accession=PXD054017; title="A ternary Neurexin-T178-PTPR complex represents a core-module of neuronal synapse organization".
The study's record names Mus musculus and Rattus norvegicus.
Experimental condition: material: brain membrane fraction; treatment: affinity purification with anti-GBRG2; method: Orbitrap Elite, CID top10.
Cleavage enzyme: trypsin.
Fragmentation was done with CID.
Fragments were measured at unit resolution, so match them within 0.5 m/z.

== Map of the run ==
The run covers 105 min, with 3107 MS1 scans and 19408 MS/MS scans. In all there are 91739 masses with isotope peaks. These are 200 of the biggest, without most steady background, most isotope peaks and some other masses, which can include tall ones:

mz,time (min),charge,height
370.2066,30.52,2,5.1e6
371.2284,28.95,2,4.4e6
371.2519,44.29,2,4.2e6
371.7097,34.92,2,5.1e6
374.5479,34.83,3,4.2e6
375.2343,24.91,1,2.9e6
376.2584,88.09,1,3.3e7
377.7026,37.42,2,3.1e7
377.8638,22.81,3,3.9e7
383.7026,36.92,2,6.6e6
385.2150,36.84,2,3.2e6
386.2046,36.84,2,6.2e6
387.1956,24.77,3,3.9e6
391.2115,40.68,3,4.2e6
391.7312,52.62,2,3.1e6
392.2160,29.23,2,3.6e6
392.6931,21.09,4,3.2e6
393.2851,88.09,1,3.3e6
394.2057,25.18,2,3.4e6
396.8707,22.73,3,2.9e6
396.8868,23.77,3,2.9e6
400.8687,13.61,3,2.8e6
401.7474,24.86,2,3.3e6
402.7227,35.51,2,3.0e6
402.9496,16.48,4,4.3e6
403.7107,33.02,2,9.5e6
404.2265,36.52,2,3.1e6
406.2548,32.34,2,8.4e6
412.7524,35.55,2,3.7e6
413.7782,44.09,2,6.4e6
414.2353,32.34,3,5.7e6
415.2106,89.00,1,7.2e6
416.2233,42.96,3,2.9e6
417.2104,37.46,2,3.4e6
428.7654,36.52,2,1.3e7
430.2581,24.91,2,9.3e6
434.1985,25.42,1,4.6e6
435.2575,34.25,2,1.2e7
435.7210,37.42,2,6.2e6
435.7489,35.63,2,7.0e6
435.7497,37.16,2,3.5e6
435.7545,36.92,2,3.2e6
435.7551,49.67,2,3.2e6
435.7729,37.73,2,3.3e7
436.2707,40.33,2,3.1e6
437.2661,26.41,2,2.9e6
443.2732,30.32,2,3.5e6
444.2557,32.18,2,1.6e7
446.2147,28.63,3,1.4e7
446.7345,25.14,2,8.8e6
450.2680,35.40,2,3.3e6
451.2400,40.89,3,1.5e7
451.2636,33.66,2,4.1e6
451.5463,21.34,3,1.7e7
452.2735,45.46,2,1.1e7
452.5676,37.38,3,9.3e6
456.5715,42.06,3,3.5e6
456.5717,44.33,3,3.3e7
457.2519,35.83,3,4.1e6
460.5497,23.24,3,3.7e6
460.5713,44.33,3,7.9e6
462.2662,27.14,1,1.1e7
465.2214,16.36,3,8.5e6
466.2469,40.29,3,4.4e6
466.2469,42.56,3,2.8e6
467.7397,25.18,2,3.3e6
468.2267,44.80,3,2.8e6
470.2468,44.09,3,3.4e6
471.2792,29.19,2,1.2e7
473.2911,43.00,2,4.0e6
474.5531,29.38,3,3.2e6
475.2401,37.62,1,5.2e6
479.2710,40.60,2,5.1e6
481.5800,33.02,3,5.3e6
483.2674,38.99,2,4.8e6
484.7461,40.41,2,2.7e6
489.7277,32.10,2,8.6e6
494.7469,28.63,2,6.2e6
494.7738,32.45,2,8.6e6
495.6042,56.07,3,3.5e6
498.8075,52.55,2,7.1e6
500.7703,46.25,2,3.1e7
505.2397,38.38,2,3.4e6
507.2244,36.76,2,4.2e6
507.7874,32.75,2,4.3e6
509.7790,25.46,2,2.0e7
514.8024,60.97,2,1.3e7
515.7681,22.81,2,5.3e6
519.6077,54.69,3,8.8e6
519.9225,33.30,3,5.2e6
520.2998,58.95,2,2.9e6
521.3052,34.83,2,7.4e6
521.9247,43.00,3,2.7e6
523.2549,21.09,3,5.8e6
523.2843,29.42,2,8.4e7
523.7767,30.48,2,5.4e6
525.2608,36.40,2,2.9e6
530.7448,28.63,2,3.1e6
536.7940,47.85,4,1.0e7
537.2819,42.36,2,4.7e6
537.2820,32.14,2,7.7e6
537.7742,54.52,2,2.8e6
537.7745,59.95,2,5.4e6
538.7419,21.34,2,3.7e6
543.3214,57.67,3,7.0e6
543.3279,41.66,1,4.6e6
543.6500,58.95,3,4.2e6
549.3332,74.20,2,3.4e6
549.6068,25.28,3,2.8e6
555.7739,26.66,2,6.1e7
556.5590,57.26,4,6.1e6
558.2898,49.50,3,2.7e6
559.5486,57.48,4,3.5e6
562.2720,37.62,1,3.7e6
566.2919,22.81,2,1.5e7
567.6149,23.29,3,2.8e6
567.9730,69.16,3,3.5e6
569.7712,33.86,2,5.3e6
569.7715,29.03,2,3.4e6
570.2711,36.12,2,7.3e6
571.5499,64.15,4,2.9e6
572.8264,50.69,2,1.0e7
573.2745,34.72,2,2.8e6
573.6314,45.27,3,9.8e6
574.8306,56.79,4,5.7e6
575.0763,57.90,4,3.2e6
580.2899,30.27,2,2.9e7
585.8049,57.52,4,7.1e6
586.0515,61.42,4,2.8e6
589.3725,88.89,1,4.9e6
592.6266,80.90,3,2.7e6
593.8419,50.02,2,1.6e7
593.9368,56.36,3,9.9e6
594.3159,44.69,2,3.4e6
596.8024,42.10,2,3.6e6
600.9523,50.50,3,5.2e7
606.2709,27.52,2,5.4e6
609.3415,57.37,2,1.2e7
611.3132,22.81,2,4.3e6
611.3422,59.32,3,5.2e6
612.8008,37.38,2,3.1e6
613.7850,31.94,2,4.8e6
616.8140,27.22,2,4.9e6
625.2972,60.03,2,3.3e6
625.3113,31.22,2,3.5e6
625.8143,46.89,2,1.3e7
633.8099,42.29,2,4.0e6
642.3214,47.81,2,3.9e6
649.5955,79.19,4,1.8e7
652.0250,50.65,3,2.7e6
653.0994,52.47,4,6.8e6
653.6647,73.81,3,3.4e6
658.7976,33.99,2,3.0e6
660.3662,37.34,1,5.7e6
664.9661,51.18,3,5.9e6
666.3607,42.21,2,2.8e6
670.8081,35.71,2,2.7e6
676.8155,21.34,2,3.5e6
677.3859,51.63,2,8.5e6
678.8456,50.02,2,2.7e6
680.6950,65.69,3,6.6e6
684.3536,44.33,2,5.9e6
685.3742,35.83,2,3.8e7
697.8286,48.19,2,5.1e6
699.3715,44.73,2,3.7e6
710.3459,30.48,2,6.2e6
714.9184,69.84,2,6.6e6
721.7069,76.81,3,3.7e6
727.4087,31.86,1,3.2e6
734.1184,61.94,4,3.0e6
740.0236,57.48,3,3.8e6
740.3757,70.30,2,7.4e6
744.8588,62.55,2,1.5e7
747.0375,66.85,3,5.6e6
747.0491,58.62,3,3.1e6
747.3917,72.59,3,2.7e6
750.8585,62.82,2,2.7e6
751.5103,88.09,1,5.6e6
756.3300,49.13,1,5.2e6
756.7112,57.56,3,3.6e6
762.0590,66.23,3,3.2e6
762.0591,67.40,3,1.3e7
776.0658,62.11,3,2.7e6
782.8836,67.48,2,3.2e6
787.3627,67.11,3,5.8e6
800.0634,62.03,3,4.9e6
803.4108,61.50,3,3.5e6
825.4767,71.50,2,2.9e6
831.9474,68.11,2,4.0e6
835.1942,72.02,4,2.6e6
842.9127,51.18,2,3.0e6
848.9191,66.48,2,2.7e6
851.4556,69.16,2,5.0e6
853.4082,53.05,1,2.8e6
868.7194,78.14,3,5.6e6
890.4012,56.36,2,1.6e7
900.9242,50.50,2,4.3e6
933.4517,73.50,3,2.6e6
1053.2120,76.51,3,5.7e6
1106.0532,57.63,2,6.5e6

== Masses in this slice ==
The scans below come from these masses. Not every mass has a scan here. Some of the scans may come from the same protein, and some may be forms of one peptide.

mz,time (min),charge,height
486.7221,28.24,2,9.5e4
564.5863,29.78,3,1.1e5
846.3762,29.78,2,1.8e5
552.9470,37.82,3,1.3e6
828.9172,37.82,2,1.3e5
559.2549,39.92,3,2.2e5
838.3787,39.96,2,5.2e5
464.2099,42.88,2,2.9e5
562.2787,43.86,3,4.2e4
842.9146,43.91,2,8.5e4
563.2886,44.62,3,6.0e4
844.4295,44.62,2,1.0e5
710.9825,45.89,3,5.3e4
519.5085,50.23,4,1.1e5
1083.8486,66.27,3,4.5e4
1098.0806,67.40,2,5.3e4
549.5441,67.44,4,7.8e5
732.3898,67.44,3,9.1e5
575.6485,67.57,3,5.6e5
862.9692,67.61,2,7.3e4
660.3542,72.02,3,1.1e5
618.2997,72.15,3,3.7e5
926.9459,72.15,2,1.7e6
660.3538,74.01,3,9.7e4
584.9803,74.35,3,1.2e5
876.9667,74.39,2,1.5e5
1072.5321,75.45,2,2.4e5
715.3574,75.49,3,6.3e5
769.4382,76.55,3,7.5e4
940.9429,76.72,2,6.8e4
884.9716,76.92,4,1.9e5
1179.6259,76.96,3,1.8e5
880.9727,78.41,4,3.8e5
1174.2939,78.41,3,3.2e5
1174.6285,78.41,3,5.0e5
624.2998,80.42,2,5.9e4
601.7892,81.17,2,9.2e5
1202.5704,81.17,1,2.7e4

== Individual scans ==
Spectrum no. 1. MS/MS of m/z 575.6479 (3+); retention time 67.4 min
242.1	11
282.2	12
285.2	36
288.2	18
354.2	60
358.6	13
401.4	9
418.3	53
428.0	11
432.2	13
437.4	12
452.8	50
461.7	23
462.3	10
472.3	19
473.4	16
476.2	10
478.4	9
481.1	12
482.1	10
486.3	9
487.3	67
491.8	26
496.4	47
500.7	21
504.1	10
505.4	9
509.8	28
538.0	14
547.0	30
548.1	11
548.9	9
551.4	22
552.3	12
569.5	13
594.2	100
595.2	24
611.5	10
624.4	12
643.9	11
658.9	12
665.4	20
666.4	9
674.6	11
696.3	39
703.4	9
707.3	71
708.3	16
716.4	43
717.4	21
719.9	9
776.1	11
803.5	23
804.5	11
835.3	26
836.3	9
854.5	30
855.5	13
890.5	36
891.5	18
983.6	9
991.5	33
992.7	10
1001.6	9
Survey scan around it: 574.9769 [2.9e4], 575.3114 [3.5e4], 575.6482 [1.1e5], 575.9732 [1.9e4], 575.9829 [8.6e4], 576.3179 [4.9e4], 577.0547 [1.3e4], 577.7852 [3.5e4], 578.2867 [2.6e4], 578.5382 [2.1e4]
Candidate peptides:
  HDVELLQSSFPAILR, confident, 99%
Matched peaks: 594.2 -> b5; 707.3 -> b6; 354.2 -> b6++; 418.3 -> b7++; 452.8 -> b8-H2O++; 496.4 -> b9-H2O++; 716.4 -> y6; 890.5 -> y8; 285.2 -> y5++; 991.5 -> b9-H2O; 509.8 -> y9++; 835.3 -> b7; 595.2 -> b5 13C; 803.5 -> y7; 461.7 -> b8++; 551.4 -> y5-H2O; 717.4 -> y6 13C; 472.3 -> y4; 891.5 -> y8 13C; 288.2 -> y2; 708.3 -> b6 13C; 481.1 -> b4; 776.1 -> b14++; 804.5 -> y7 13C; 836.3 -> b7 13C; 505.4 -> b9++

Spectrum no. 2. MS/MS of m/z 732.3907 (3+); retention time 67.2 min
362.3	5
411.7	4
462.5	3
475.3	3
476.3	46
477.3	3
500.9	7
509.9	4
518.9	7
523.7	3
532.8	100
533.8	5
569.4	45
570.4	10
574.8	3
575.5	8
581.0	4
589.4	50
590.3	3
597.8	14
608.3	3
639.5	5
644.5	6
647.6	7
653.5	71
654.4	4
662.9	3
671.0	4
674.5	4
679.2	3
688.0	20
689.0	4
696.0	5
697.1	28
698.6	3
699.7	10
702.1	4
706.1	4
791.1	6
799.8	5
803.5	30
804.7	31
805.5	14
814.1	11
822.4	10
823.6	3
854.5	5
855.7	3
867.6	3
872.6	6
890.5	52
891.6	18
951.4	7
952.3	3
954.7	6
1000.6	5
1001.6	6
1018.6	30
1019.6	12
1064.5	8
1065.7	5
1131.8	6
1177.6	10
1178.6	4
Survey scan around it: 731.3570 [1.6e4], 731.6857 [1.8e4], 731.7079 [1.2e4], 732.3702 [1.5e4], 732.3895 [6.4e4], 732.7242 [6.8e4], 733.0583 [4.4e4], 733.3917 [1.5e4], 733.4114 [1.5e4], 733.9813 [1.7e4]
Against scan 1, this peptide measures about 470.23 Da heavier. Recurring here: that scan's y7, y8 and y9++. Shifted by that mass, divided by the ion's charge: that scan's b4 to 951.4 (b8 here), b5 to 1064.5 (b9 here), b6 to 1177.6 (b10 here), b6++ to 589.4 (b10++ here), b7++ to 653.5 (b11++ here).
Candidate peptides:
  DAQRHDVELLQSSFPAILR, confident, 99%
Matched peaks: 532.8 -> b9++; 653.5 -> b11++; 890.5 -> y8; 589.4 -> b10++; 476.3 -> b8++; 569.4 -> y5; 1018.6 -> y9; 803.5 -> y7; 697.1 -> b12++; 891.6 -> y8 13C; 1019.6 -> y9 13C; 814.1 -> b14++; 1177.6 -> b10; 822.4 -> b7; 570.4 -> y5 13C; 1064.5 -> b9; 575.5 -> b15+++; 951.4 -> b8; 1000.6 -> y9-H2O; 411.7 -> b7++; 1178.6 -> b10 13C; 509.9 -> y9++; 608.3 -> b5; 952.3 -> b8 13C

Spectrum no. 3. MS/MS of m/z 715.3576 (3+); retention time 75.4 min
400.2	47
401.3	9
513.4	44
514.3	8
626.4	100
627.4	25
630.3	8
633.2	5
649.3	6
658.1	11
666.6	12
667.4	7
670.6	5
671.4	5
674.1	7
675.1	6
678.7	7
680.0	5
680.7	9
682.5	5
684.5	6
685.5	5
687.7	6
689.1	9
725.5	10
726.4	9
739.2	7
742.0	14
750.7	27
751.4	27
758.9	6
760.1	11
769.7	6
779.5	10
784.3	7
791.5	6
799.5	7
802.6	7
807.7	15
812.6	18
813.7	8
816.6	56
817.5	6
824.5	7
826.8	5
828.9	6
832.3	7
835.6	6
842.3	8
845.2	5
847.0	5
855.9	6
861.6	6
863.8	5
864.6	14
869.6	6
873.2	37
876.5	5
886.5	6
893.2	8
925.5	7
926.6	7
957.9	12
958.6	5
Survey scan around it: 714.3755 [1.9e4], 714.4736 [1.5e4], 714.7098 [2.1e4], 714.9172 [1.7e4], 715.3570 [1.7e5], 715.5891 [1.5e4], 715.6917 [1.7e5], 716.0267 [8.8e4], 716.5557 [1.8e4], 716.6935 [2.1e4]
Candidate peptides:
  SFMSANTFGNAGFSVLLPGAR, probable, 90%
Matched peaks: 626.4 -> y6; 816.6 -> b16++; 400.2 -> y4; 513.4 -> y5; 873.2 -> b17++; 627.4 -> y6 13C; 812.6 -> y8; 760.1 -> b15++; 725.5 -> y7; 401.3 -> y4 13C; 514.3 -> y5 13C; 813.7 -> y8 13C; 739.2 -> b7; 886.5 -> b8

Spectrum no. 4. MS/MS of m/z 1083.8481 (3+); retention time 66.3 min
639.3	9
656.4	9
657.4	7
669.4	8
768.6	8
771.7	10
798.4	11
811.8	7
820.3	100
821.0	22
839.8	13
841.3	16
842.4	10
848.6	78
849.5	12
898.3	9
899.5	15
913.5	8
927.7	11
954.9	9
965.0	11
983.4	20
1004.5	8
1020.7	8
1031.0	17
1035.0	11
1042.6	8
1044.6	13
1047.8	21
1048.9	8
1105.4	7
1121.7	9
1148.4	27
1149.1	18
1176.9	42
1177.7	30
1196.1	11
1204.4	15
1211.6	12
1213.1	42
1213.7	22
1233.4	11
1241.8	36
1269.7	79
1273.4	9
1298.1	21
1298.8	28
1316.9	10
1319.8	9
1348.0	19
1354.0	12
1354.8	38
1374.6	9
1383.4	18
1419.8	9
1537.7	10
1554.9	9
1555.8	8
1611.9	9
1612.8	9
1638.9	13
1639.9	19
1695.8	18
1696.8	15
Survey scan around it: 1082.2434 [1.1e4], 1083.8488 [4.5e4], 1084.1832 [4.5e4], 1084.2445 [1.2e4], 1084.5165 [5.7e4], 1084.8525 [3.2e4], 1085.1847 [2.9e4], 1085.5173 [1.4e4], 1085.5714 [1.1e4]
Candidate peptides: not identified

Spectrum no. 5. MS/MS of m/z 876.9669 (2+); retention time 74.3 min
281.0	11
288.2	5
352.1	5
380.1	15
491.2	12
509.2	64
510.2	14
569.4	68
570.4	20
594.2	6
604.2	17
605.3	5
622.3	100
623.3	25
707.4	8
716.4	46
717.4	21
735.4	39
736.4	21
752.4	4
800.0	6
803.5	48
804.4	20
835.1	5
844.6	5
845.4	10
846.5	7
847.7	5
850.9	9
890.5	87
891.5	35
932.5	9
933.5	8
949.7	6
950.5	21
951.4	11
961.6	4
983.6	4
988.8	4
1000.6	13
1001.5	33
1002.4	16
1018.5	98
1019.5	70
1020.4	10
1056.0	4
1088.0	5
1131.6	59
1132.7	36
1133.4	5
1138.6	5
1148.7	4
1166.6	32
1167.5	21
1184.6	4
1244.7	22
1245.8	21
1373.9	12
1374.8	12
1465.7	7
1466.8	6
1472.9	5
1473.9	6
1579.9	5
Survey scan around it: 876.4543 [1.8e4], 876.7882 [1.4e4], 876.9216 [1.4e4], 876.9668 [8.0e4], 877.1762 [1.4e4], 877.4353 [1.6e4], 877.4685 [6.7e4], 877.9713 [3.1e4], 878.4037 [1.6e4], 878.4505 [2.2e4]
Relative to scan 1, this peptide measures about 28.00 Da heavier. Recurring here: that scan's y2, y6, y7 and y8. Moved by the same mass: that scan's b4 to 509.2, b5 to 622.3, b6 to 735.4.
Candidate peptides:
  (+27.99)-HDVELLQSSFPAILR, probable, 85%
Matched peaks: 622.3 -> b5; 1018.5 -> y9; 890.5 -> y8; 1019.5 -> y9 13C; 569.4 -> y5; 509.2 -> b4; 1131.6 -> y10; 803.5 -> y7; 716.4 -> y6; 735.4 -> b6; 1132.7 -> y10 13C; 891.5 -> y8 13C; 1001.5 -> y9-NH3; 1166.6 -> b10-H2O; 623.3 -> b5 13C; 1244.7 -> y11; 950.5 -> b8; 1245.8 -> y11 13C; 736.4 -> b6 13C; 570.4 -> y5 13C; 804.4 -> y7 13C; 604.2 -> b5-H2O; 1002.4 -> y9-NH3 13C; 380.1 -> b3; 510.2 -> b4 13C; 1000.6 -> y9-H2O; 1373.9 -> y12; 491.2 -> b4-H2O; 1374.8 -> y12 13C; 281.0 -> b2; 951.4 -> b8 13C; 845.4 -> b7-H2O; 932.5 -> b8-H2O; 707.4 -> a6; 1465.7 -> b13; 1466.8 -> b13 13C; 594.2 -> a5; 1473.9 -> y13 13C; 605.3 -> b5-H2O 13C; 1472.9 -> y13; 288.2 -> y2; 352.1 -> a3; 1184.6 -> b10

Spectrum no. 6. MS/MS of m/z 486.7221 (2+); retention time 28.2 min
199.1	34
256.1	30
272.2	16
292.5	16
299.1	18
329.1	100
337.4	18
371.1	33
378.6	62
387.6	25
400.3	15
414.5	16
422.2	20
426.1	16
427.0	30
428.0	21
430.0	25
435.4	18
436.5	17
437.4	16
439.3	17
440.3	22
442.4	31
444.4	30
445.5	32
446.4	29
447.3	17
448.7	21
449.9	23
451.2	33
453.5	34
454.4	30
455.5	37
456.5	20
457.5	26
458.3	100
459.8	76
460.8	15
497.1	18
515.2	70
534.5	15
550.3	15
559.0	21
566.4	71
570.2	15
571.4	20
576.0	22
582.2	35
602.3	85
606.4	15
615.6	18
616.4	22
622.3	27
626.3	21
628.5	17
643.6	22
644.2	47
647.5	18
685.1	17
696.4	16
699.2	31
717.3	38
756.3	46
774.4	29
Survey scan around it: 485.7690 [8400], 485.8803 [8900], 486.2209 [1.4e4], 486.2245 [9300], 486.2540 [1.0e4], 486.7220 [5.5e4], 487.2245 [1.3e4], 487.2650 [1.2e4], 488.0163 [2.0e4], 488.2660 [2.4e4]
Candidate peptides:
  (+27.99)-GLGDSGEGPR, probable, 85%
Matched peaks: 458.3 -> y4; 329.1 -> y3; 602.3 -> y6; 515.2 -> y5; 644.2 -> b7; 717.3 -> y7; 199.1 -> b2; 371.1 -> b4; 444.4 -> y9++; 256.1 -> b3; 774.4 -> y8; 626.3 -> b7-H2O; 497.1 -> b6-H2O; 272.2 -> y2

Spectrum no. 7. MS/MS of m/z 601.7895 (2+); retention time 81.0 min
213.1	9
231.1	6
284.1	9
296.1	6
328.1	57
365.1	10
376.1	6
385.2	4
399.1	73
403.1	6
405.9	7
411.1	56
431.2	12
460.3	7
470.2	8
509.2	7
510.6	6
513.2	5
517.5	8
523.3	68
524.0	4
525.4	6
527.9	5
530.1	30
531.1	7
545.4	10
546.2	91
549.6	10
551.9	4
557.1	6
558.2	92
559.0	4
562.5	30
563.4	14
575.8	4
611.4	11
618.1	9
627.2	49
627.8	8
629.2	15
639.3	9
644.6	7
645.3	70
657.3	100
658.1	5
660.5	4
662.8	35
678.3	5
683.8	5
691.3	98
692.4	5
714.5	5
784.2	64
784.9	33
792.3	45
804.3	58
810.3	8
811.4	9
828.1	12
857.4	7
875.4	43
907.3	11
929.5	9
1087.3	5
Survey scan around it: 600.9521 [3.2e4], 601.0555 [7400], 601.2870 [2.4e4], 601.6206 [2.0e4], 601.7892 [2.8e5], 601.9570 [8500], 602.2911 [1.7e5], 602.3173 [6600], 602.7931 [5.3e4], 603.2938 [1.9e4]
Candidate peptides:
  (-17.03)-QALDFVFAPDP, confident, 99%
Matched peaks: 657.3 -> b6; 558.2 -> b5; 546.2 -> y5; 399.1 -> y4; 645.3 -> y6; 804.3 -> b7; 328.1 -> y3; 411.1 -> b4; 792.3 -> y7; 875.4 -> b8; 907.3 -> y8; 639.3 -> b6-H2O; 213.1 -> y2-H2O; 857.4 -> b8-H2O; 296.1 -> b3; 231.1 -> y2; 1087.3 -> b10; 658.1 -> b6 13C

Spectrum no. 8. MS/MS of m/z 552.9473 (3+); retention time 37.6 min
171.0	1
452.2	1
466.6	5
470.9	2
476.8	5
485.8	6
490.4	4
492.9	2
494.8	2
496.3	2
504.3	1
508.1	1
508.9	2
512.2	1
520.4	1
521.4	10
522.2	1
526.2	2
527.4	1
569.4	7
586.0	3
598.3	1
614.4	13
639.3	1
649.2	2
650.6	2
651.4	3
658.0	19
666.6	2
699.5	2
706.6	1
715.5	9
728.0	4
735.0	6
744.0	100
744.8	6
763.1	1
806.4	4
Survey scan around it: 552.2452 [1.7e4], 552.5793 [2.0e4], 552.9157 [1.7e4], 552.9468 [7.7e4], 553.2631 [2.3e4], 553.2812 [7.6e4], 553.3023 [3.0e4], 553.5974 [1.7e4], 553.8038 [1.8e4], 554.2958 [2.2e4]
Candidate peptides:
  GLGDSGEGPRAEGLVSR, confident, 99%
Matched peaks: 744.0 -> y15++; 658.0 -> y13++; 614.4 -> y12++; 521.4 -> y10++; 715.5 -> y14++; 735.0 -> y15-H2O++; 586.0 -> y11++; 492.9 -> y9++

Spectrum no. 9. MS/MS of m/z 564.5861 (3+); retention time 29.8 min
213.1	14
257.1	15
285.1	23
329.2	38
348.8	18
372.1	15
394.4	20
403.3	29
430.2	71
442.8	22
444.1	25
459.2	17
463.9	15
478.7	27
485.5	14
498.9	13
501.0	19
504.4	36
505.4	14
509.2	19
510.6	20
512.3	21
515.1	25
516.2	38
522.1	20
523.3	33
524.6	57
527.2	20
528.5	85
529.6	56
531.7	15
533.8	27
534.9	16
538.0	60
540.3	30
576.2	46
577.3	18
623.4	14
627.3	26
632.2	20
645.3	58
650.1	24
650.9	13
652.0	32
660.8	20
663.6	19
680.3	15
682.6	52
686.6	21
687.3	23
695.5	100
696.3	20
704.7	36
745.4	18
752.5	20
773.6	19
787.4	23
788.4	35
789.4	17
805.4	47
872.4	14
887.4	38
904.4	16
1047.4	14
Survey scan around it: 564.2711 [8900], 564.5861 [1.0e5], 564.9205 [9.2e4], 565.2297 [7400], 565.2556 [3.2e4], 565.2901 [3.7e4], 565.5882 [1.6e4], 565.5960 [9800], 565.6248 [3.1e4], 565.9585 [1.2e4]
Candidate peptides:
  AGGVSGM(+15.99)PDVC(+57.02)SQTGPR, confident, 99%
Matched peaks: 430.2 -> y4; 645.3 -> y6; 524.6 -> b11++; 682.6 -> b14++; 805.4 -> y7; 576.2 -> b7; 329.2 -> y3; 887.4 -> b10; 704.7 -> y13++; 788.4 -> b9; 403.3 -> y7++; 627.3 -> y6-H2O; 787.4 -> y7-H2O; 285.1 -> b4; 632.2 -> y11++ or b13++; 660.8 -> y12++; 577.3 -> b7 13C; 789.4 -> b9 13C; 904.4 -> y8; 372.1 -> b5; 1047.4 -> b11

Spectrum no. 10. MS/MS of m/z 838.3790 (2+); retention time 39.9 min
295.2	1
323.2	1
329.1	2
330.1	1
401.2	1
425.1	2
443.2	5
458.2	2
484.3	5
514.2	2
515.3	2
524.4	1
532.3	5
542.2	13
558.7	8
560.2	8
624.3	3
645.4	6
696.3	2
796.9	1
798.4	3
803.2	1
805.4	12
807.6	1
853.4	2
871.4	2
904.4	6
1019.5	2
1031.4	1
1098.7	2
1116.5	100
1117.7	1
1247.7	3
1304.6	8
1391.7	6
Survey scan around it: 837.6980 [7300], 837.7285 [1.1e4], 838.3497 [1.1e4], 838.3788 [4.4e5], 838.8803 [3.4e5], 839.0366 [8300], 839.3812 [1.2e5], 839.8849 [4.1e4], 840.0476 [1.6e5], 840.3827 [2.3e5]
Against scan 9, the neutral mass is about 15.99 Da lighter. The peaks in common include that scan's y6, y7 and y8. Moved by the same mass: scan 9's b7 to 560.2, b10 to 871.4, b11 to 1031.4.
Candidate peptides:
  AGGVSGMPDVC(+57.02)SQTGPR, confident, 99%
Matched peaks: 1116.5 -> y10; 542.2 -> b7-H2O; 805.4 -> y7; 1304.6 -> y12; 560.2 -> b7; 558.7 -> y10++; 645.4 -> y6; 904.4 -> y8; 1391.7 -> y13; 532.3 -> a7; 1247.7 -> y11; 624.3 -> y11++; 871.4 -> b10; 853.4 -> b10-H2O; 1031.4 -> b11; 1117.7 -> y10 13C

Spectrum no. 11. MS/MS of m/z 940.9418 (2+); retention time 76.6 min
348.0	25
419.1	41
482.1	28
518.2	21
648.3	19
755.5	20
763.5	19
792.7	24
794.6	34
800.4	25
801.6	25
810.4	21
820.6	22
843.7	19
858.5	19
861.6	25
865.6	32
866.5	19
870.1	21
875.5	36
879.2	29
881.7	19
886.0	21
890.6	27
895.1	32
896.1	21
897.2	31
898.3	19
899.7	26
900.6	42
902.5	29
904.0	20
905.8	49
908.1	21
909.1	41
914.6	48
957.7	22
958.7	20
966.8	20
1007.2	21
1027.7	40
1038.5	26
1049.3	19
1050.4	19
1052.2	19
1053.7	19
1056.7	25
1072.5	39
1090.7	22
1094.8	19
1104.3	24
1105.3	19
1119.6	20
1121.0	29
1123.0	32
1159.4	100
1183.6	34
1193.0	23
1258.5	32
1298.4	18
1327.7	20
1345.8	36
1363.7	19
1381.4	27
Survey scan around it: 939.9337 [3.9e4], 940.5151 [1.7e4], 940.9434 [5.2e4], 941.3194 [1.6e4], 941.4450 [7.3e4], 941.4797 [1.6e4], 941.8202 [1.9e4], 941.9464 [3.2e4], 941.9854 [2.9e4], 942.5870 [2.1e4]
Candidate peptides:
  (+27.99)-DFGAVSWDFSGTTPLPR, unlikely, 30%
Matched peaks: 419.1 -> b4; 482.1 -> y4; 348.0 -> b3; 1090.7 -> y10; 810.4 -> y8-H2O; 518.2 -> b5; 763.5 -> a7; 1363.7 -> y12; 1298.4 -> b12

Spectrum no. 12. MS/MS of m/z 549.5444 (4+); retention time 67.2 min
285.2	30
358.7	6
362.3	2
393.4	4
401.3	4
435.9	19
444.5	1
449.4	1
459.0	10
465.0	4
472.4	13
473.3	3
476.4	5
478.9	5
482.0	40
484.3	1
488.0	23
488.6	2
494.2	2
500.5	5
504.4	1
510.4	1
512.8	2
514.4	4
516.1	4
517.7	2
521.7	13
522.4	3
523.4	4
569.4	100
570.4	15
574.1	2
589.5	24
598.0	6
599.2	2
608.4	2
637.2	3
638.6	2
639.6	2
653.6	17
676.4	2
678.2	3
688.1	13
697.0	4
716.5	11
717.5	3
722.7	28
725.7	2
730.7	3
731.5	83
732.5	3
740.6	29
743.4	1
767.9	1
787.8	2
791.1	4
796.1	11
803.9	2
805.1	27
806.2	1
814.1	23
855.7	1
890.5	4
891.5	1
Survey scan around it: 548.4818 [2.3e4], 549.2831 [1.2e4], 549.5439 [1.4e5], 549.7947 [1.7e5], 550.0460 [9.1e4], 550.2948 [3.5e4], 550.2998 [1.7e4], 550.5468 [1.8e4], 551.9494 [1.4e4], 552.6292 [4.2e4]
The same neutral mass as scan 2, at another charge and at about the same time. Shared peaks include scan 2's b8++, b10++, b11++, b12++, b14++, y5 and y8.
Candidate peptides:
  DAQRHDVELLQSSFPAILR, confident, 99%
Matched peaks: 569.4 -> y5; 731.5 -> b13-H2O++; 285.2 -> y5++; 740.6 -> b13++; 805.1 -> b14-H2O++; 589.5 -> b10++; 814.1 -> b14++; 653.6 -> b11++; 570.4 -> y5 13C; 472.4 -> y4; 716.5 -> y6; 476.4 -> b8++; 401.3 -> y3; 697.0 -> b12++; 890.5 -> y8; 473.3 -> y4 13C; 717.5 -> y6 13C; 362.3 -> b6++; 891.5 -> y8 13C

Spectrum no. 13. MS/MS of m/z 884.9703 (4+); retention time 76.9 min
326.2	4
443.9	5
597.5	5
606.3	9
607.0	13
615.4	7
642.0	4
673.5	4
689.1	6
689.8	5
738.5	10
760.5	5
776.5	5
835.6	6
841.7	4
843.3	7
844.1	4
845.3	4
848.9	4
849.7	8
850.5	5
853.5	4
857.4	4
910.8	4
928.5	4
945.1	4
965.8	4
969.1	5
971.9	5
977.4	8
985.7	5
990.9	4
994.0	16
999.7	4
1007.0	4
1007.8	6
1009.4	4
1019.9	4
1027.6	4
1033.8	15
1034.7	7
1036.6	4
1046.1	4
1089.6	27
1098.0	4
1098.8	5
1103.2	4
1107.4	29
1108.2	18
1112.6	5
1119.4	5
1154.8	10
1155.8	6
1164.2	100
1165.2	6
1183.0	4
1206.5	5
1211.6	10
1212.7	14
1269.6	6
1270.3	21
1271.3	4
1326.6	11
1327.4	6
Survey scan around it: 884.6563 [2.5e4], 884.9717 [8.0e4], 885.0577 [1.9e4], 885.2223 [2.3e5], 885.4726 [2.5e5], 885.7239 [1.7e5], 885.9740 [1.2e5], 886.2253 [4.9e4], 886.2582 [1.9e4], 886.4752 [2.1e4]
Candidate peptides:
  AAQGGSGLTGGAGVM(+15.99)GIQRPGLLFLPDLPSSPFVPR, probable, 90%
Matched peaks: 1107.4 -> b24++; 1089.6 -> y33+++; 1033.8 -> b23++; 1326.6 -> b28++; 1211.6 -> y11; 1154.8 -> b25-H2O++; 606.3 -> y11++; 977.4 -> b22++; 849.7 -> y15++; 615.4 -> y5; 928.5 -> b12; 857.4 -> b11; 999.7 -> y9

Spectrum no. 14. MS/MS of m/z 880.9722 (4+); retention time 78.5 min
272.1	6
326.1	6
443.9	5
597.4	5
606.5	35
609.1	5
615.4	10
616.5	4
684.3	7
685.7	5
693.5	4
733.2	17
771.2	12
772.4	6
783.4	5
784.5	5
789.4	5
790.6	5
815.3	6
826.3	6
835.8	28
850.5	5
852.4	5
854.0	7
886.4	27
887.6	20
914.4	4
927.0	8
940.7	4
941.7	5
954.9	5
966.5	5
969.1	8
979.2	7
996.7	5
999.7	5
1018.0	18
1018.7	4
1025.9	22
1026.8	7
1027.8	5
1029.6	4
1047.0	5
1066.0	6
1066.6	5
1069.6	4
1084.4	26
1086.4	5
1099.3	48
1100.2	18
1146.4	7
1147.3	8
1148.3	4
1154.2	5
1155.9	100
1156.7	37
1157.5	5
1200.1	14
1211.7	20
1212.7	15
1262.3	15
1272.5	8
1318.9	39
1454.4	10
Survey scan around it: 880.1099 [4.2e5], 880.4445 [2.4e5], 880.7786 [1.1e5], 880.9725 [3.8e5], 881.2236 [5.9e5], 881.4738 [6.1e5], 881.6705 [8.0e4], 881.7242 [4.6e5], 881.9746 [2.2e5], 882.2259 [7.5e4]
Compared with scan 13, this peptide measures about 15.99 Da lighter. Shared peaks include that scan's y5, y9, y11 and y11++. Moved by the same mass, divided by the ion's charge: that scan's b22++ to 969.1, b23++ to 1025.9, b24++ to 1099.3.
Candidate peptides:
  AAQGGSGLTGGAGVMGIQRPGLLFLPDLPSSPFVPR, probable, 90%
Matched peaks: 1155.9 -> b25++; 1099.3 -> b24++; 606.5 -> y11++; 835.8 -> b19++; 886.4 -> y8; 1084.4 -> b14 or y33+++; 1025.9 -> b23++; 1211.7 -> y11; 887.6 -> y8 13C; 1212.7 -> y11 13C; 771.2 -> y7-H2O; 615.4 -> y5; 969.1 -> b22++; 1272.5 -> b16; 684.3 -> y6-H2O; 272.1 -> y2; 443.9 -> y8++; 783.4 -> b10-NH3; 789.4 -> y7; 999.7 -> y9; 616.5 -> y5 13C

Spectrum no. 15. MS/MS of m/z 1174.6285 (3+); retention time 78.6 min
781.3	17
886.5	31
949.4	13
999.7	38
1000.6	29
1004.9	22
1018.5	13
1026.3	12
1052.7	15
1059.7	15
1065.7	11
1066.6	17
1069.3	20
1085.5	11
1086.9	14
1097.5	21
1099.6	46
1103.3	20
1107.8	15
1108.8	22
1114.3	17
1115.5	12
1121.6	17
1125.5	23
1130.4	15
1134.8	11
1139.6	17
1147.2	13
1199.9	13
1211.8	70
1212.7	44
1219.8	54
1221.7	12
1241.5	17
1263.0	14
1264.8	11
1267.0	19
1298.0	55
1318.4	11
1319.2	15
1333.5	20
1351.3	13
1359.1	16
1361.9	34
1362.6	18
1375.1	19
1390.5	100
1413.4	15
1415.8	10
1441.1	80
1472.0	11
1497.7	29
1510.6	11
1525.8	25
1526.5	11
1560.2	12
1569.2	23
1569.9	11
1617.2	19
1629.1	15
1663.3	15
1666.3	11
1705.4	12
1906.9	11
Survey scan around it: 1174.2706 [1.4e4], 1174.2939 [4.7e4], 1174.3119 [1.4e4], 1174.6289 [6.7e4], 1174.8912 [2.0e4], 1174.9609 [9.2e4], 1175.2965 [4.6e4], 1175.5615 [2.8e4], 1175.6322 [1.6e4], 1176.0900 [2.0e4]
Compared with scan 14, this peptide measures about 1.00 Da heavier. Shared peaks include scan 14's b23++, b24++, y8, y9 and y11.
Candidate peptides:
  AAQGGSGLTGGAGVMGIQ(+0.98)RPGLLFLPDLPSSPFVPR, probable, 90%
Matched peaks: 1390.5 -> y27++; 1441.1 -> y28++; 1211.8 -> y11; 1298.0 -> y24++; 1219.8 -> y22++; 1099.6 -> b24++; 1212.7 -> y11 13C; 999.7 -> y9; 1361.9 -> y26++; 886.5 -> y8; 1497.7 -> y29++ or b18-NH3; 1000.6 -> y9 13C; 1525.8 -> y30++; 1004.9 -> y18++; 1069.3 -> y19++; 1333.5 -> y25++; 1066.6 -> b14-H2O; 1147.2 -> b25-H2O++; 1026.3 -> b23++; 1472.0 -> y13

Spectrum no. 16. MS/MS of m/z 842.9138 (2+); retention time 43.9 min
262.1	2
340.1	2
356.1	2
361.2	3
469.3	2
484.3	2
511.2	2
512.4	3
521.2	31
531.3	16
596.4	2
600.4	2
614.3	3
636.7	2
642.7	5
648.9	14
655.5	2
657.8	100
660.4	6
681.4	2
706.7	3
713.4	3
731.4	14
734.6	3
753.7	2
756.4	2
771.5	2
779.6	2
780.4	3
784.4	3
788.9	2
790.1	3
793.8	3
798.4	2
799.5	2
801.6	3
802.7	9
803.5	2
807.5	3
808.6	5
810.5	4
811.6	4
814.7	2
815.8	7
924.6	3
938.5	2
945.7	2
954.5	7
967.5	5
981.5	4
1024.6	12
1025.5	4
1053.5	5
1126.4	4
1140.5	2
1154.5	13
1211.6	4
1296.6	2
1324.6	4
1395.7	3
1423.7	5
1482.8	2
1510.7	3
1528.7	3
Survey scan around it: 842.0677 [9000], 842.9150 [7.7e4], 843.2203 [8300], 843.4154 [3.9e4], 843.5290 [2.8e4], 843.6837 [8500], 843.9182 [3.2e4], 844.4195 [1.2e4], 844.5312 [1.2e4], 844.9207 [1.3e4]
Against scan 8, this peptide measures about 27.99 Da heavier. Recurring here: that scan's y10++, y12++ and y13++.
Candidate peptides:
  (+27.99)-GLGDSGEGPRAEGLVSR, probable, 85%
Matched peaks: 657.8 -> y13++; 521.2 -> y10++; 531.3 -> y5; 648.9 -> y13-H2O++; 731.4 -> y7; 1154.5 -> b12; 1024.6 -> y10-NH3; 954.5 -> b10; 660.4 -> y6; 967.5 -> y9-NH3; 1423.7 -> b15; 1324.6 -> b14; 1211.6 -> b13; 1025.5 -> b11; 1510.7 -> b16; 1395.7 -> a15; 614.3 -> y12++; 361.2 -> y3; 780.4 -> b9-H2O; 713.4 -> y7-H2O; 262.1 -> y2; 798.4 -> b9

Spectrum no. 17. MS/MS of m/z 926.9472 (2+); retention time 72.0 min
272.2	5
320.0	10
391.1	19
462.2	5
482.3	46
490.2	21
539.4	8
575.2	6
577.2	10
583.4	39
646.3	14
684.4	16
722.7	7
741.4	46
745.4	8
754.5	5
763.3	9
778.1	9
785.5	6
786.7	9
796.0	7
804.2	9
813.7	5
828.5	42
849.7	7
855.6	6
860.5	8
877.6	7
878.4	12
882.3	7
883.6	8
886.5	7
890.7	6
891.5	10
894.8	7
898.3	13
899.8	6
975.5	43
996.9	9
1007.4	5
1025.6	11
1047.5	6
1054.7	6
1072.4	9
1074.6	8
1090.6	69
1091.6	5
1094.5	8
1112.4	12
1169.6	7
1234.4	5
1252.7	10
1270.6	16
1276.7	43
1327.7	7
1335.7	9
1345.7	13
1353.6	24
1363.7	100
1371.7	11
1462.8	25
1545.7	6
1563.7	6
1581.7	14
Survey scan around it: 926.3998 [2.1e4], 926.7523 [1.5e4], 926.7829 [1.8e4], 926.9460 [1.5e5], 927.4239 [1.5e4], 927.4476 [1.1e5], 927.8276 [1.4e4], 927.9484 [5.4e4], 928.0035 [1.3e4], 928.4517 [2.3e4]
Candidate peptides:
  DFGAVSWDFSGTTPLPR, confident, 99%
Matched peaks: 1363.7 -> y12; 1090.6 -> y10; 482.3 -> y4; 741.4 -> y7; 1276.7 -> y11; 975.5 -> y9; 828.5 -> y8; 583.4 -> y5; 1462.8 -> y13; 1353.6 -> b13-H2O; 490.2 -> b5; 391.1 -> b4; 684.4 -> y6; 1270.6 -> b12; 1581.7 -> b15; 1345.7 -> y12-H2O; 878.4 -> b8; 1112.4 -> b10; 1371.7 -> b13; 1025.6 -> b9; 577.2 -> b6; 1252.7 -> b12-H2O; 763.3 -> b7; 745.4 -> b7-H2O; 1094.5 -> b10-H2O; 796.0 -> y15++; 1169.6 -> b11; 1563.7 -> b15-H2O; 272.2 -> y2; 462.2 -> a5; 1007.4 -> b9-H2O; 1091.6 -> y10 13C

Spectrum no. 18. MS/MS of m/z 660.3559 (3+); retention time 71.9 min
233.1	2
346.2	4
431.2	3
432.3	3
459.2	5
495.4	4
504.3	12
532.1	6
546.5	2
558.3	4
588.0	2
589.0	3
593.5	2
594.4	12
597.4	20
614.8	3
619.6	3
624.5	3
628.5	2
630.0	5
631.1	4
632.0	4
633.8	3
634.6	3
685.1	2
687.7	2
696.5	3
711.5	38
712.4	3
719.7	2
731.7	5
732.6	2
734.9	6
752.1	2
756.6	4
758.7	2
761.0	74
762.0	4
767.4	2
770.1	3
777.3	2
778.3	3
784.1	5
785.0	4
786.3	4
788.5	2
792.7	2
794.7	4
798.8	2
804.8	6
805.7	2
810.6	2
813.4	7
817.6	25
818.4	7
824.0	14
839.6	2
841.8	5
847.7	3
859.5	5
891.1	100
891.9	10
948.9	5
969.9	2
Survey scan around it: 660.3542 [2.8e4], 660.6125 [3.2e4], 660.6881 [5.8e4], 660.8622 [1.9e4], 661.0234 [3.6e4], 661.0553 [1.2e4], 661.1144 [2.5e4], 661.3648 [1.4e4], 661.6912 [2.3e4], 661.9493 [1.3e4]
Candidate peptides:
  VVFIVDLWH(+57.02)PNVAGAER, probable, 85%
Matched peaks: 891.1 -> y15++; 761.0 -> y13++; 711.5 -> y12++; 817.6 -> y14++; 597.4 -> y10++; 504.3 -> y9++; 594.4 -> y15+++; 813.4 -> y8; 459.2 -> b4; 346.2 -> b3; 558.3 -> b5; 786.3 -> b7; 432.3 -> y4

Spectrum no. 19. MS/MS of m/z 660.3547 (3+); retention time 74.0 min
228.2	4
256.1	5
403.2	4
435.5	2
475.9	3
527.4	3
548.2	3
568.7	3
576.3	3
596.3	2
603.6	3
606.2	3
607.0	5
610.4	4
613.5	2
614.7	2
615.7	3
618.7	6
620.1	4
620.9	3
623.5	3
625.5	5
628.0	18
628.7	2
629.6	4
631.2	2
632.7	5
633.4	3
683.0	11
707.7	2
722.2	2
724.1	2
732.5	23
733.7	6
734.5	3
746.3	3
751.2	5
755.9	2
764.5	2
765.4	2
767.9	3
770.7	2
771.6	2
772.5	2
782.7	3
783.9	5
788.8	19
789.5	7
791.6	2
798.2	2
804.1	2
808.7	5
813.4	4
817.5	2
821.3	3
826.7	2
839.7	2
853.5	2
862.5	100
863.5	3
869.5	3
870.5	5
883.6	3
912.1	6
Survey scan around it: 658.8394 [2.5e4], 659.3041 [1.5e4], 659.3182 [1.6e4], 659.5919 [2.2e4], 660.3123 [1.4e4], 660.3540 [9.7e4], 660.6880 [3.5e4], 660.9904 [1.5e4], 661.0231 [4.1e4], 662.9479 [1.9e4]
Candidate peptides:
  (+57.02)-VVFIVDLWHPNVAGAER, likely, 80%
Matched peaks: 862.5 -> y15++; 732.5 -> y13++; 788.8 -> y14++; 683.0 -> y12++; 256.1 -> b2; 228.2 -> a2; 403.2 -> b3; 813.4 -> y8

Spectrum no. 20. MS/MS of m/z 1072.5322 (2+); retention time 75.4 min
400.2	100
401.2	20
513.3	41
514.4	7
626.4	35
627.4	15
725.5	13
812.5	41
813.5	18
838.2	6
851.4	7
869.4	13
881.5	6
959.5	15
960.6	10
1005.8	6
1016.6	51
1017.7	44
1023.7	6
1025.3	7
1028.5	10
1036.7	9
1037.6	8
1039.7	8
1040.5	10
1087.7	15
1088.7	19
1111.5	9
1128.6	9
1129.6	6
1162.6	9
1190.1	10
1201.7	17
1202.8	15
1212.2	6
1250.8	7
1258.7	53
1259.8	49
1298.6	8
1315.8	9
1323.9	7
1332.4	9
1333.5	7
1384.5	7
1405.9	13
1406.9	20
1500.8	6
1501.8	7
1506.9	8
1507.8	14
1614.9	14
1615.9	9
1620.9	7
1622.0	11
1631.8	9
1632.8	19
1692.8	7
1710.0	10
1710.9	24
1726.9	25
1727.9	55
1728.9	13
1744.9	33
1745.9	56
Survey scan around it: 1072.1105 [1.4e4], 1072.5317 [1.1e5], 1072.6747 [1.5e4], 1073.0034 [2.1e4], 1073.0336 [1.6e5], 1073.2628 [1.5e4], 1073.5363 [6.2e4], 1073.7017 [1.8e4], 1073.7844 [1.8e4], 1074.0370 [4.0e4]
Same neutral mass as scan 3, at another charge and at about the same time. The peaks in common include scan 3's y4, y5, y6, y7 and y8.
Candidate peptides:
  SFMSANTFGNAGFSVLLPGAR, confident, 99%
Matched peaks: 400.2 -> y4; 1258.7 -> y13; 1016.6 -> y10; 1259.8 -> y13 13C; 812.5 -> y8; 513.3 -> y5; 626.4 -> y6; 1744.9 -> b17; 401.2 -> y4 13C; 813.5 -> y8 13C; 1201.7 -> y12; 1202.8 -> y12 13C; 959.5 -> y9; 627.4 -> y6 13C; 1087.7 -> y11; 1405.9 -> y14; 725.5 -> y7; 869.4 -> b8-NH3; 960.6 -> y9 13C; 1040.5 -> b10-NH3; 1111.5 -> b11-NH3; 1631.8 -> b16; 1128.6 -> b11; 1506.9 -> y15; 1620.9 -> y16; 1501.8 -> b15-NH3; 514.4 -> y5 13C; 1500.8 -> b15-H2O; 1129.6 -> b11 13C

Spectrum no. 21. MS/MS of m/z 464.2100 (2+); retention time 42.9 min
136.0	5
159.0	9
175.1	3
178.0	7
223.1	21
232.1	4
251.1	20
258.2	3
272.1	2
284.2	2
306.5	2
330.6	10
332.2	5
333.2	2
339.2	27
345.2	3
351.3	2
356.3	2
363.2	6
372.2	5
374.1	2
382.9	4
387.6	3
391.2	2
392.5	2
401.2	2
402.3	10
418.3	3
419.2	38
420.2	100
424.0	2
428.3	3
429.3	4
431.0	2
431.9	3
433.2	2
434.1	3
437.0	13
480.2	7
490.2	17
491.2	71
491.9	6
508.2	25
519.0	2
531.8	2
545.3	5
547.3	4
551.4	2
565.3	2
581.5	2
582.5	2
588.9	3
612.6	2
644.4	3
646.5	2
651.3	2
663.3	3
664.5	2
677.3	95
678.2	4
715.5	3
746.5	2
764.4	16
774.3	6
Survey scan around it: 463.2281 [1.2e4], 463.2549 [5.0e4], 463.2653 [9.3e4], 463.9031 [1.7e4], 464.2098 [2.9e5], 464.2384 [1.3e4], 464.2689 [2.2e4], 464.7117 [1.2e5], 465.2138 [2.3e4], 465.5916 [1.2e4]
Candidate peptides:
  YSWAGMGR, confident, 99%
Matched peaks: 420.2 -> y4; 677.3 -> y6; 491.2 -> y5; 419.2 -> b3-H2O; 339.2 -> y6++; 508.2 -> b4; 223.1 -> a2; 251.1 -> b2; 490.2 -> b4-H2O; 764.4 -> y7; 437.0 -> b3; 159.0 -> imm. W; 480.2 -> a4; 363.2 -> y3; 232.1 -> y2; 547.3 -> b5-H2O; 175.1 -> y1; 565.3 -> b5

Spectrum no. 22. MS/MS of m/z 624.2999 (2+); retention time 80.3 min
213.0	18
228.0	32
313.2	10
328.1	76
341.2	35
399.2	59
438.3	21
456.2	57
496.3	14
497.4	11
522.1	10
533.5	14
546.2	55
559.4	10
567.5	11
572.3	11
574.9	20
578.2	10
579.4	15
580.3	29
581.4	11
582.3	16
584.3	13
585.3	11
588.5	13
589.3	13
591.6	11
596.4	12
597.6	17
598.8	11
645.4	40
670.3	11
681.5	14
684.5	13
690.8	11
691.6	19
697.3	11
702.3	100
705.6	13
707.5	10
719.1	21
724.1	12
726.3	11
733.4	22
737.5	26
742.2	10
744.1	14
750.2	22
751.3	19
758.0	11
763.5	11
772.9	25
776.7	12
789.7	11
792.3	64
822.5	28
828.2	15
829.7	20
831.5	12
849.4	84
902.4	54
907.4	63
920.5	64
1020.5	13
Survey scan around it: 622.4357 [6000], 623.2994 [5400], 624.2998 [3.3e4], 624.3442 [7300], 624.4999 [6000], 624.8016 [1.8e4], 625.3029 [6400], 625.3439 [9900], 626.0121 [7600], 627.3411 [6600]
Compared with scan 7, this peptide measures about 45.02 Da heavier. Recurring here: scan 7's y3, y4, y5, y6, y7 and y8. Shifted by that mass: that scan's b3 to 341.2, b4 to 456.2, b6 to 702.3, b7 to 849.4, b8 to 920.5.
Candidate peptides:
  (+27.99)-QALDFVFAPDP, probable, 90%
Matched peaks: 702.3 -> b6; 849.4 -> b7; 328.1 -> y3; 920.5 -> b8; 792.3 -> y7; 907.4 -> y8; 399.2 -> y4; 456.2 -> b4; 546.2 -> y5; 902.4 -> b8-H2O; 645.4 -> y6; 341.2 -> b3; 228.0 -> b2; 438.3 -> b4-H2O; 1020.5 -> y9; 313.2 -> a3

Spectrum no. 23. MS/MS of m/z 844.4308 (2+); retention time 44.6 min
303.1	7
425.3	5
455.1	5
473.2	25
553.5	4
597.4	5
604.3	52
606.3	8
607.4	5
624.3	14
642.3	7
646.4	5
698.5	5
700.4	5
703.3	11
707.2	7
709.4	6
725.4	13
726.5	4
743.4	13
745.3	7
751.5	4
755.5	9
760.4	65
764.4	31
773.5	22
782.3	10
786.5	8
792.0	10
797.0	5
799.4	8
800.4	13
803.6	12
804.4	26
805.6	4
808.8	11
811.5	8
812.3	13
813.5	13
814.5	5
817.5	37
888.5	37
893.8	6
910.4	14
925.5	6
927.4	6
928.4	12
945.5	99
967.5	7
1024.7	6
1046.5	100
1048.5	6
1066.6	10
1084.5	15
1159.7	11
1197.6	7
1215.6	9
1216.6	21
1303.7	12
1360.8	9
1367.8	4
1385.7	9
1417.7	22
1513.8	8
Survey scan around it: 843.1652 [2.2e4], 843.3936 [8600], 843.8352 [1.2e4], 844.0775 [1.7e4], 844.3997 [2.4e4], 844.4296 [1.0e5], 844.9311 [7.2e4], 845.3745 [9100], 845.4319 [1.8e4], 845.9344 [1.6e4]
Candidate peptides:
  AAQGGSGLTGGAGVMGIQR, confident, 99%
Matched peaks: 1046.5 -> y11; 945.5 -> y10; 760.4 -> y7; 604.3 -> y5; 888.5 -> y9; 764.4 -> y17-H2O++; 473.2 -> y4; 1417.7 -> y16; 773.5 -> y17++; 1216.6 -> y13; 1084.5 -> b14; 910.4 -> b12-H2O; 624.3 -> b8-H2O; 743.4 -> b9 or y7-NH3; 813.5 -> y8-H2O; 725.4 -> b9-H2O; 800.4 -> b10; 1303.7 -> y14; 928.4 -> b12; 703.3 -> y6; 808.8 -> y18++; 1159.7 -> y12; 782.3 -> b10-H2O; 1066.6 -> b14-H2O; 1360.8 -> y15; 1385.7 -> b17; 1215.6 -> b15; 1513.8 -> b18; 1197.6 -> b15-H2O; 967.5 -> b13-H2O; 642.3 -> b8; 303.1 -> y2; 709.4 -> y16++; 927.4 -> y10-H2O; 700.4 -> y16-H2O++; 455.1 -> b6-NH3; 1367.8 -> b17-H2O

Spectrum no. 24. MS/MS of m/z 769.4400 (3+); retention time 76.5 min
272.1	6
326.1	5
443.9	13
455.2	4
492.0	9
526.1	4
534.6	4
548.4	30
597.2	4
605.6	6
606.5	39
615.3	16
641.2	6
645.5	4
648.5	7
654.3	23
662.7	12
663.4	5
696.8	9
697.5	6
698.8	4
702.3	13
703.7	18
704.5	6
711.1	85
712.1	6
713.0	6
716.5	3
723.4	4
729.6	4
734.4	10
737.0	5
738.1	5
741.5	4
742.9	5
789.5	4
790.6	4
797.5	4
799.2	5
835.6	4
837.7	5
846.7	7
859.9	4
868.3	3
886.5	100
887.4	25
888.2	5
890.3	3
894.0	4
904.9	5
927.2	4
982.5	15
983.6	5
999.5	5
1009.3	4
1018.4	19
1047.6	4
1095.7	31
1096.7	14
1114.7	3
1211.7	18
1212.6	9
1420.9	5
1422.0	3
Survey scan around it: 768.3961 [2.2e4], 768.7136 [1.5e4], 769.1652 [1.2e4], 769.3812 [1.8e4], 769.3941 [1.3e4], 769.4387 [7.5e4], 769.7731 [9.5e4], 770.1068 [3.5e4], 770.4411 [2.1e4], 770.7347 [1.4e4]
Relative to scan 14, the neutral mass is about 1214.56 Da lighter. The peaks in common include scan 14's y2, y5, y7, y8, y8++, y9, y11 and y11++. Moved by the same mass, divided by the ion's charge: scan 14's b24++ to 492.0 (b9++ here), b25++ to 548.4 (b10++ here).
Candidate peptides:
  GIQRPGLLFLPDLPSSPFVPR, confident, 99%
Matched peaks: 886.5 -> y8; 711.1 -> b13++; 606.5 -> y11++; 1095.7 -> b10; 548.4 -> b10++; 887.4 -> y8 13C; 1018.4 -> b19++; 1211.7 -> y11; 615.3 -> y5; 982.5 -> b9; 1096.7 -> b10 13C; 443.9 -> y8++; 702.3 -> y6; 662.7 -> y12++; 492.0 -> b9++; 1212.6 -> y11 13C; 846.7 -> b16++; 272.1 -> y2; 999.5 -> y9; 983.6 -> b9 13C; 1420.9 -> b13; 835.6 -> b8; 455.2 -> b4; 789.5 -> y7; 1422.0 -> b13 13C; 1114.7 -> y10

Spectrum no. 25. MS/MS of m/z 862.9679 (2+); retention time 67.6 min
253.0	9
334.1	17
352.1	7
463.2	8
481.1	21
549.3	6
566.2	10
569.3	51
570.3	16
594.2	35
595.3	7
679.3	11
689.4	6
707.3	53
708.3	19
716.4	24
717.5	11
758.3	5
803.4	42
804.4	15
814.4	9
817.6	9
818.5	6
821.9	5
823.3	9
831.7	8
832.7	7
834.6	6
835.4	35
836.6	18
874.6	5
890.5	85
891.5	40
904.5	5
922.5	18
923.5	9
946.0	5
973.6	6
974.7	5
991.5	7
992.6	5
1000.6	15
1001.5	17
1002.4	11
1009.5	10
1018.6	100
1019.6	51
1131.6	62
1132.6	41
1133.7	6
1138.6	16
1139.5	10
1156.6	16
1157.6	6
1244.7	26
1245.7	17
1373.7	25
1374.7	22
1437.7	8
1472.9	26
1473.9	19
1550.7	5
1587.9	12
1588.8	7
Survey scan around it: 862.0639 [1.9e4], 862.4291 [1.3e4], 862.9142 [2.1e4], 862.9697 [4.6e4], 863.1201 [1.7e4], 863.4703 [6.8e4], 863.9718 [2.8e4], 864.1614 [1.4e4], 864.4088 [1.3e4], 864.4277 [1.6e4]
Same neutral mass as scan 1, in a different charge state and at about the same time. Shared peaks include that scan's b4, b5, b6, b7, y6, y7 and y8.
Candidate peptides:
  HDVELLQSSFPAILR, confident, 99%
Matched peaks: 1018.6 -> y9; 890.5 -> y8; 1131.6 -> y10; 707.3 -> b6; 569.3 -> y5; 1019.6 -> y9 13C; 803.4 -> y7; 1132.6 -> y10 13C; 891.5 -> y8 13C; 835.4 -> b7; 594.2 -> b5; 1244.7 -> y11; 1472.9 -> y13; 1373.7 -> y12; 716.4 -> y6; 1374.7 -> y12 13C; 481.1 -> b4; 1473.9 -> y13 13C; 708.3 -> b6 13C; 836.6 -> b7 13C; 922.5 -> b8; 1245.7 -> y11 13C; 334.1 -> b3-H2O; 1001.5 -> y9-NH3; 1156.6 -> b10; 1138.6 -> b10-H2O; 570.3 -> y5 13C; 804.4 -> y7 13C; 1587.9 -> y14; 679.3 -> a6; 717.5 -> y6 13C; 1002.4 -> y9-NH3 13C; 566.2 -> a5; 1009.5 -> b9; 923.5 -> b8 13C; 253.0 -> b2; 1437.7 -> b13; 463.2 -> b4-H2O; 991.5 -> b9-H2O; 595.3 -> b5 13C; 1588.8 -> y14 13C; 352.1 -> b3; 689.4 -> b6-H2O; 1157.6 -> b10 13C; 904.5 -> b8-H2O; 1550.7 -> b14

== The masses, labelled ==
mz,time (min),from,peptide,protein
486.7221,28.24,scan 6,(+27.99)-GLGDSGEGPR,Asphd1
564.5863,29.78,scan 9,AGGVSGM(+15.99)PDVC(+57.02)SQTGPR,Asphd1
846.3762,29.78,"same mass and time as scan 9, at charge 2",AGGVSGM(+15.99)PDVC(+57.02)SQTGPR,Asphd1
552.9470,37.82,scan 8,GLGDSGEGPRAEGLVSR,Asphd1
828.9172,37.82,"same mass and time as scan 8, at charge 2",GLGDSGEGPRAEGLVSR,Asphd1
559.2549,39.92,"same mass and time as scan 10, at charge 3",AGGVSGMPDVC(+57.02)SQTGPR,Asphd1
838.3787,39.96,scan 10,AGGVSGMPDVC(+57.02)SQTGPR,Asphd1
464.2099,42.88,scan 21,YSWAGMGR,Asphd1
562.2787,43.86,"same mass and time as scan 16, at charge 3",(+27.99)-GLGDSGEGPRAEGLVSR,Asphd1
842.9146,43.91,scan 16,(+27.99)-GLGDSGEGPRAEGLVSR,Asphd1
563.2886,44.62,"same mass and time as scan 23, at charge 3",AAQGGSGLTGGAGVMGIQR,Asphd1
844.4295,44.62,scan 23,AAQGGSGLTGGAGVMGIQR,Asphd1
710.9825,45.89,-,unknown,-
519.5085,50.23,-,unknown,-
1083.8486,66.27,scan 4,unknown,-
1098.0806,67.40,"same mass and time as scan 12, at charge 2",DAQRHDVELLQSSFPAILR,Asphd1
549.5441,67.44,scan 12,DAQRHDVELLQSSFPAILR,Asphd1
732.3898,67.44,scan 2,DAQRHDVELLQSSFPAILR,Asphd1
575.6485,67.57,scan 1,HDVELLQSSFPAILR,Asphd1
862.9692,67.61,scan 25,HDVELLQSSFPAILR,Asphd1
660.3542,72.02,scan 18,VVFIVDLWH(+57.02)PNVAGAER,Asphd1
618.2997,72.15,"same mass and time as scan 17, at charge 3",DFGAVSWDFSGTTPLPR,Asphd1
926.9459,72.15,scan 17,DFGAVSWDFSGTTPLPR,Asphd1
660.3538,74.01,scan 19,(+57.02)-VVFIVDLWHPNVAGAER (uncertain),"Asphd1, if the peptide is right"
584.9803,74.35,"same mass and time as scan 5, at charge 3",(+27.99)-HDVELLQSSFPAILR,Asphd1
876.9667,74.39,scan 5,(+27.99)-HDVELLQSSFPAILR,Asphd1
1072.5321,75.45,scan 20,SFMSANTFGNAGFSVLLPGAR,Asphd1
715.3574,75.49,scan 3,SFMSANTFGNAGFSVLLPGAR,Asphd1
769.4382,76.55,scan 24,GIQRPGLLFLPDLPSSPFVPR,Asphd1
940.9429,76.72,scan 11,(+27.99)-DFGAVSWDFSGTTPLPR (only a guess),"Asphd1, if the peptide is right"
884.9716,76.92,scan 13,AAQGGSGLTGGAGVM(+15.99)GIQRPGLLFLPDLPSSPFVPR,Asphd1
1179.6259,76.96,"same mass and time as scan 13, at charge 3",AAQGGSGLTGGAGVM(+15.99)GIQRPGLLFLPDLPSSPFVPR,Asphd1
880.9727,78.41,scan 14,AAQGGSGLTGGAGVMGIQRPGLLFLPDLPSSPFVPR,Asphd1
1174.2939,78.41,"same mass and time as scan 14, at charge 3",AAQGGSGLTGGAGVMGIQRPGLLFLPDLPSSPFVPR,Asphd1
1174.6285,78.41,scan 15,AAQGGSGLTGGAGVMGIQ(+0.98)RPGLLFLPDLPSSPFVPR,Asphd1
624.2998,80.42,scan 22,(+27.99)-QALDFVFAPDP,Asphd1
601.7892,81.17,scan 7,(-17.03)-QALDFVFAPDP,Asphd1
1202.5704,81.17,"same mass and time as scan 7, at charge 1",(-17.03)-QALDFVFAPDP,Asphd1

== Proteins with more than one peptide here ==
- Scans 1, 2, 3, 5, 6, 7, 8, 9, 10, 12, 13, 14, 15, 16, 17, 18, 20, 21, 22, 23, 24 and 25: 13 peptides of Aspartate beta-hydroxylase domain-containing protein 1 (Asphd1, Q2TA57). These scans cover residues 85-118, 127-134, 138-209, 250-270 and 333-360 of its 360 residues. Scans 11 and 19 may belong here too.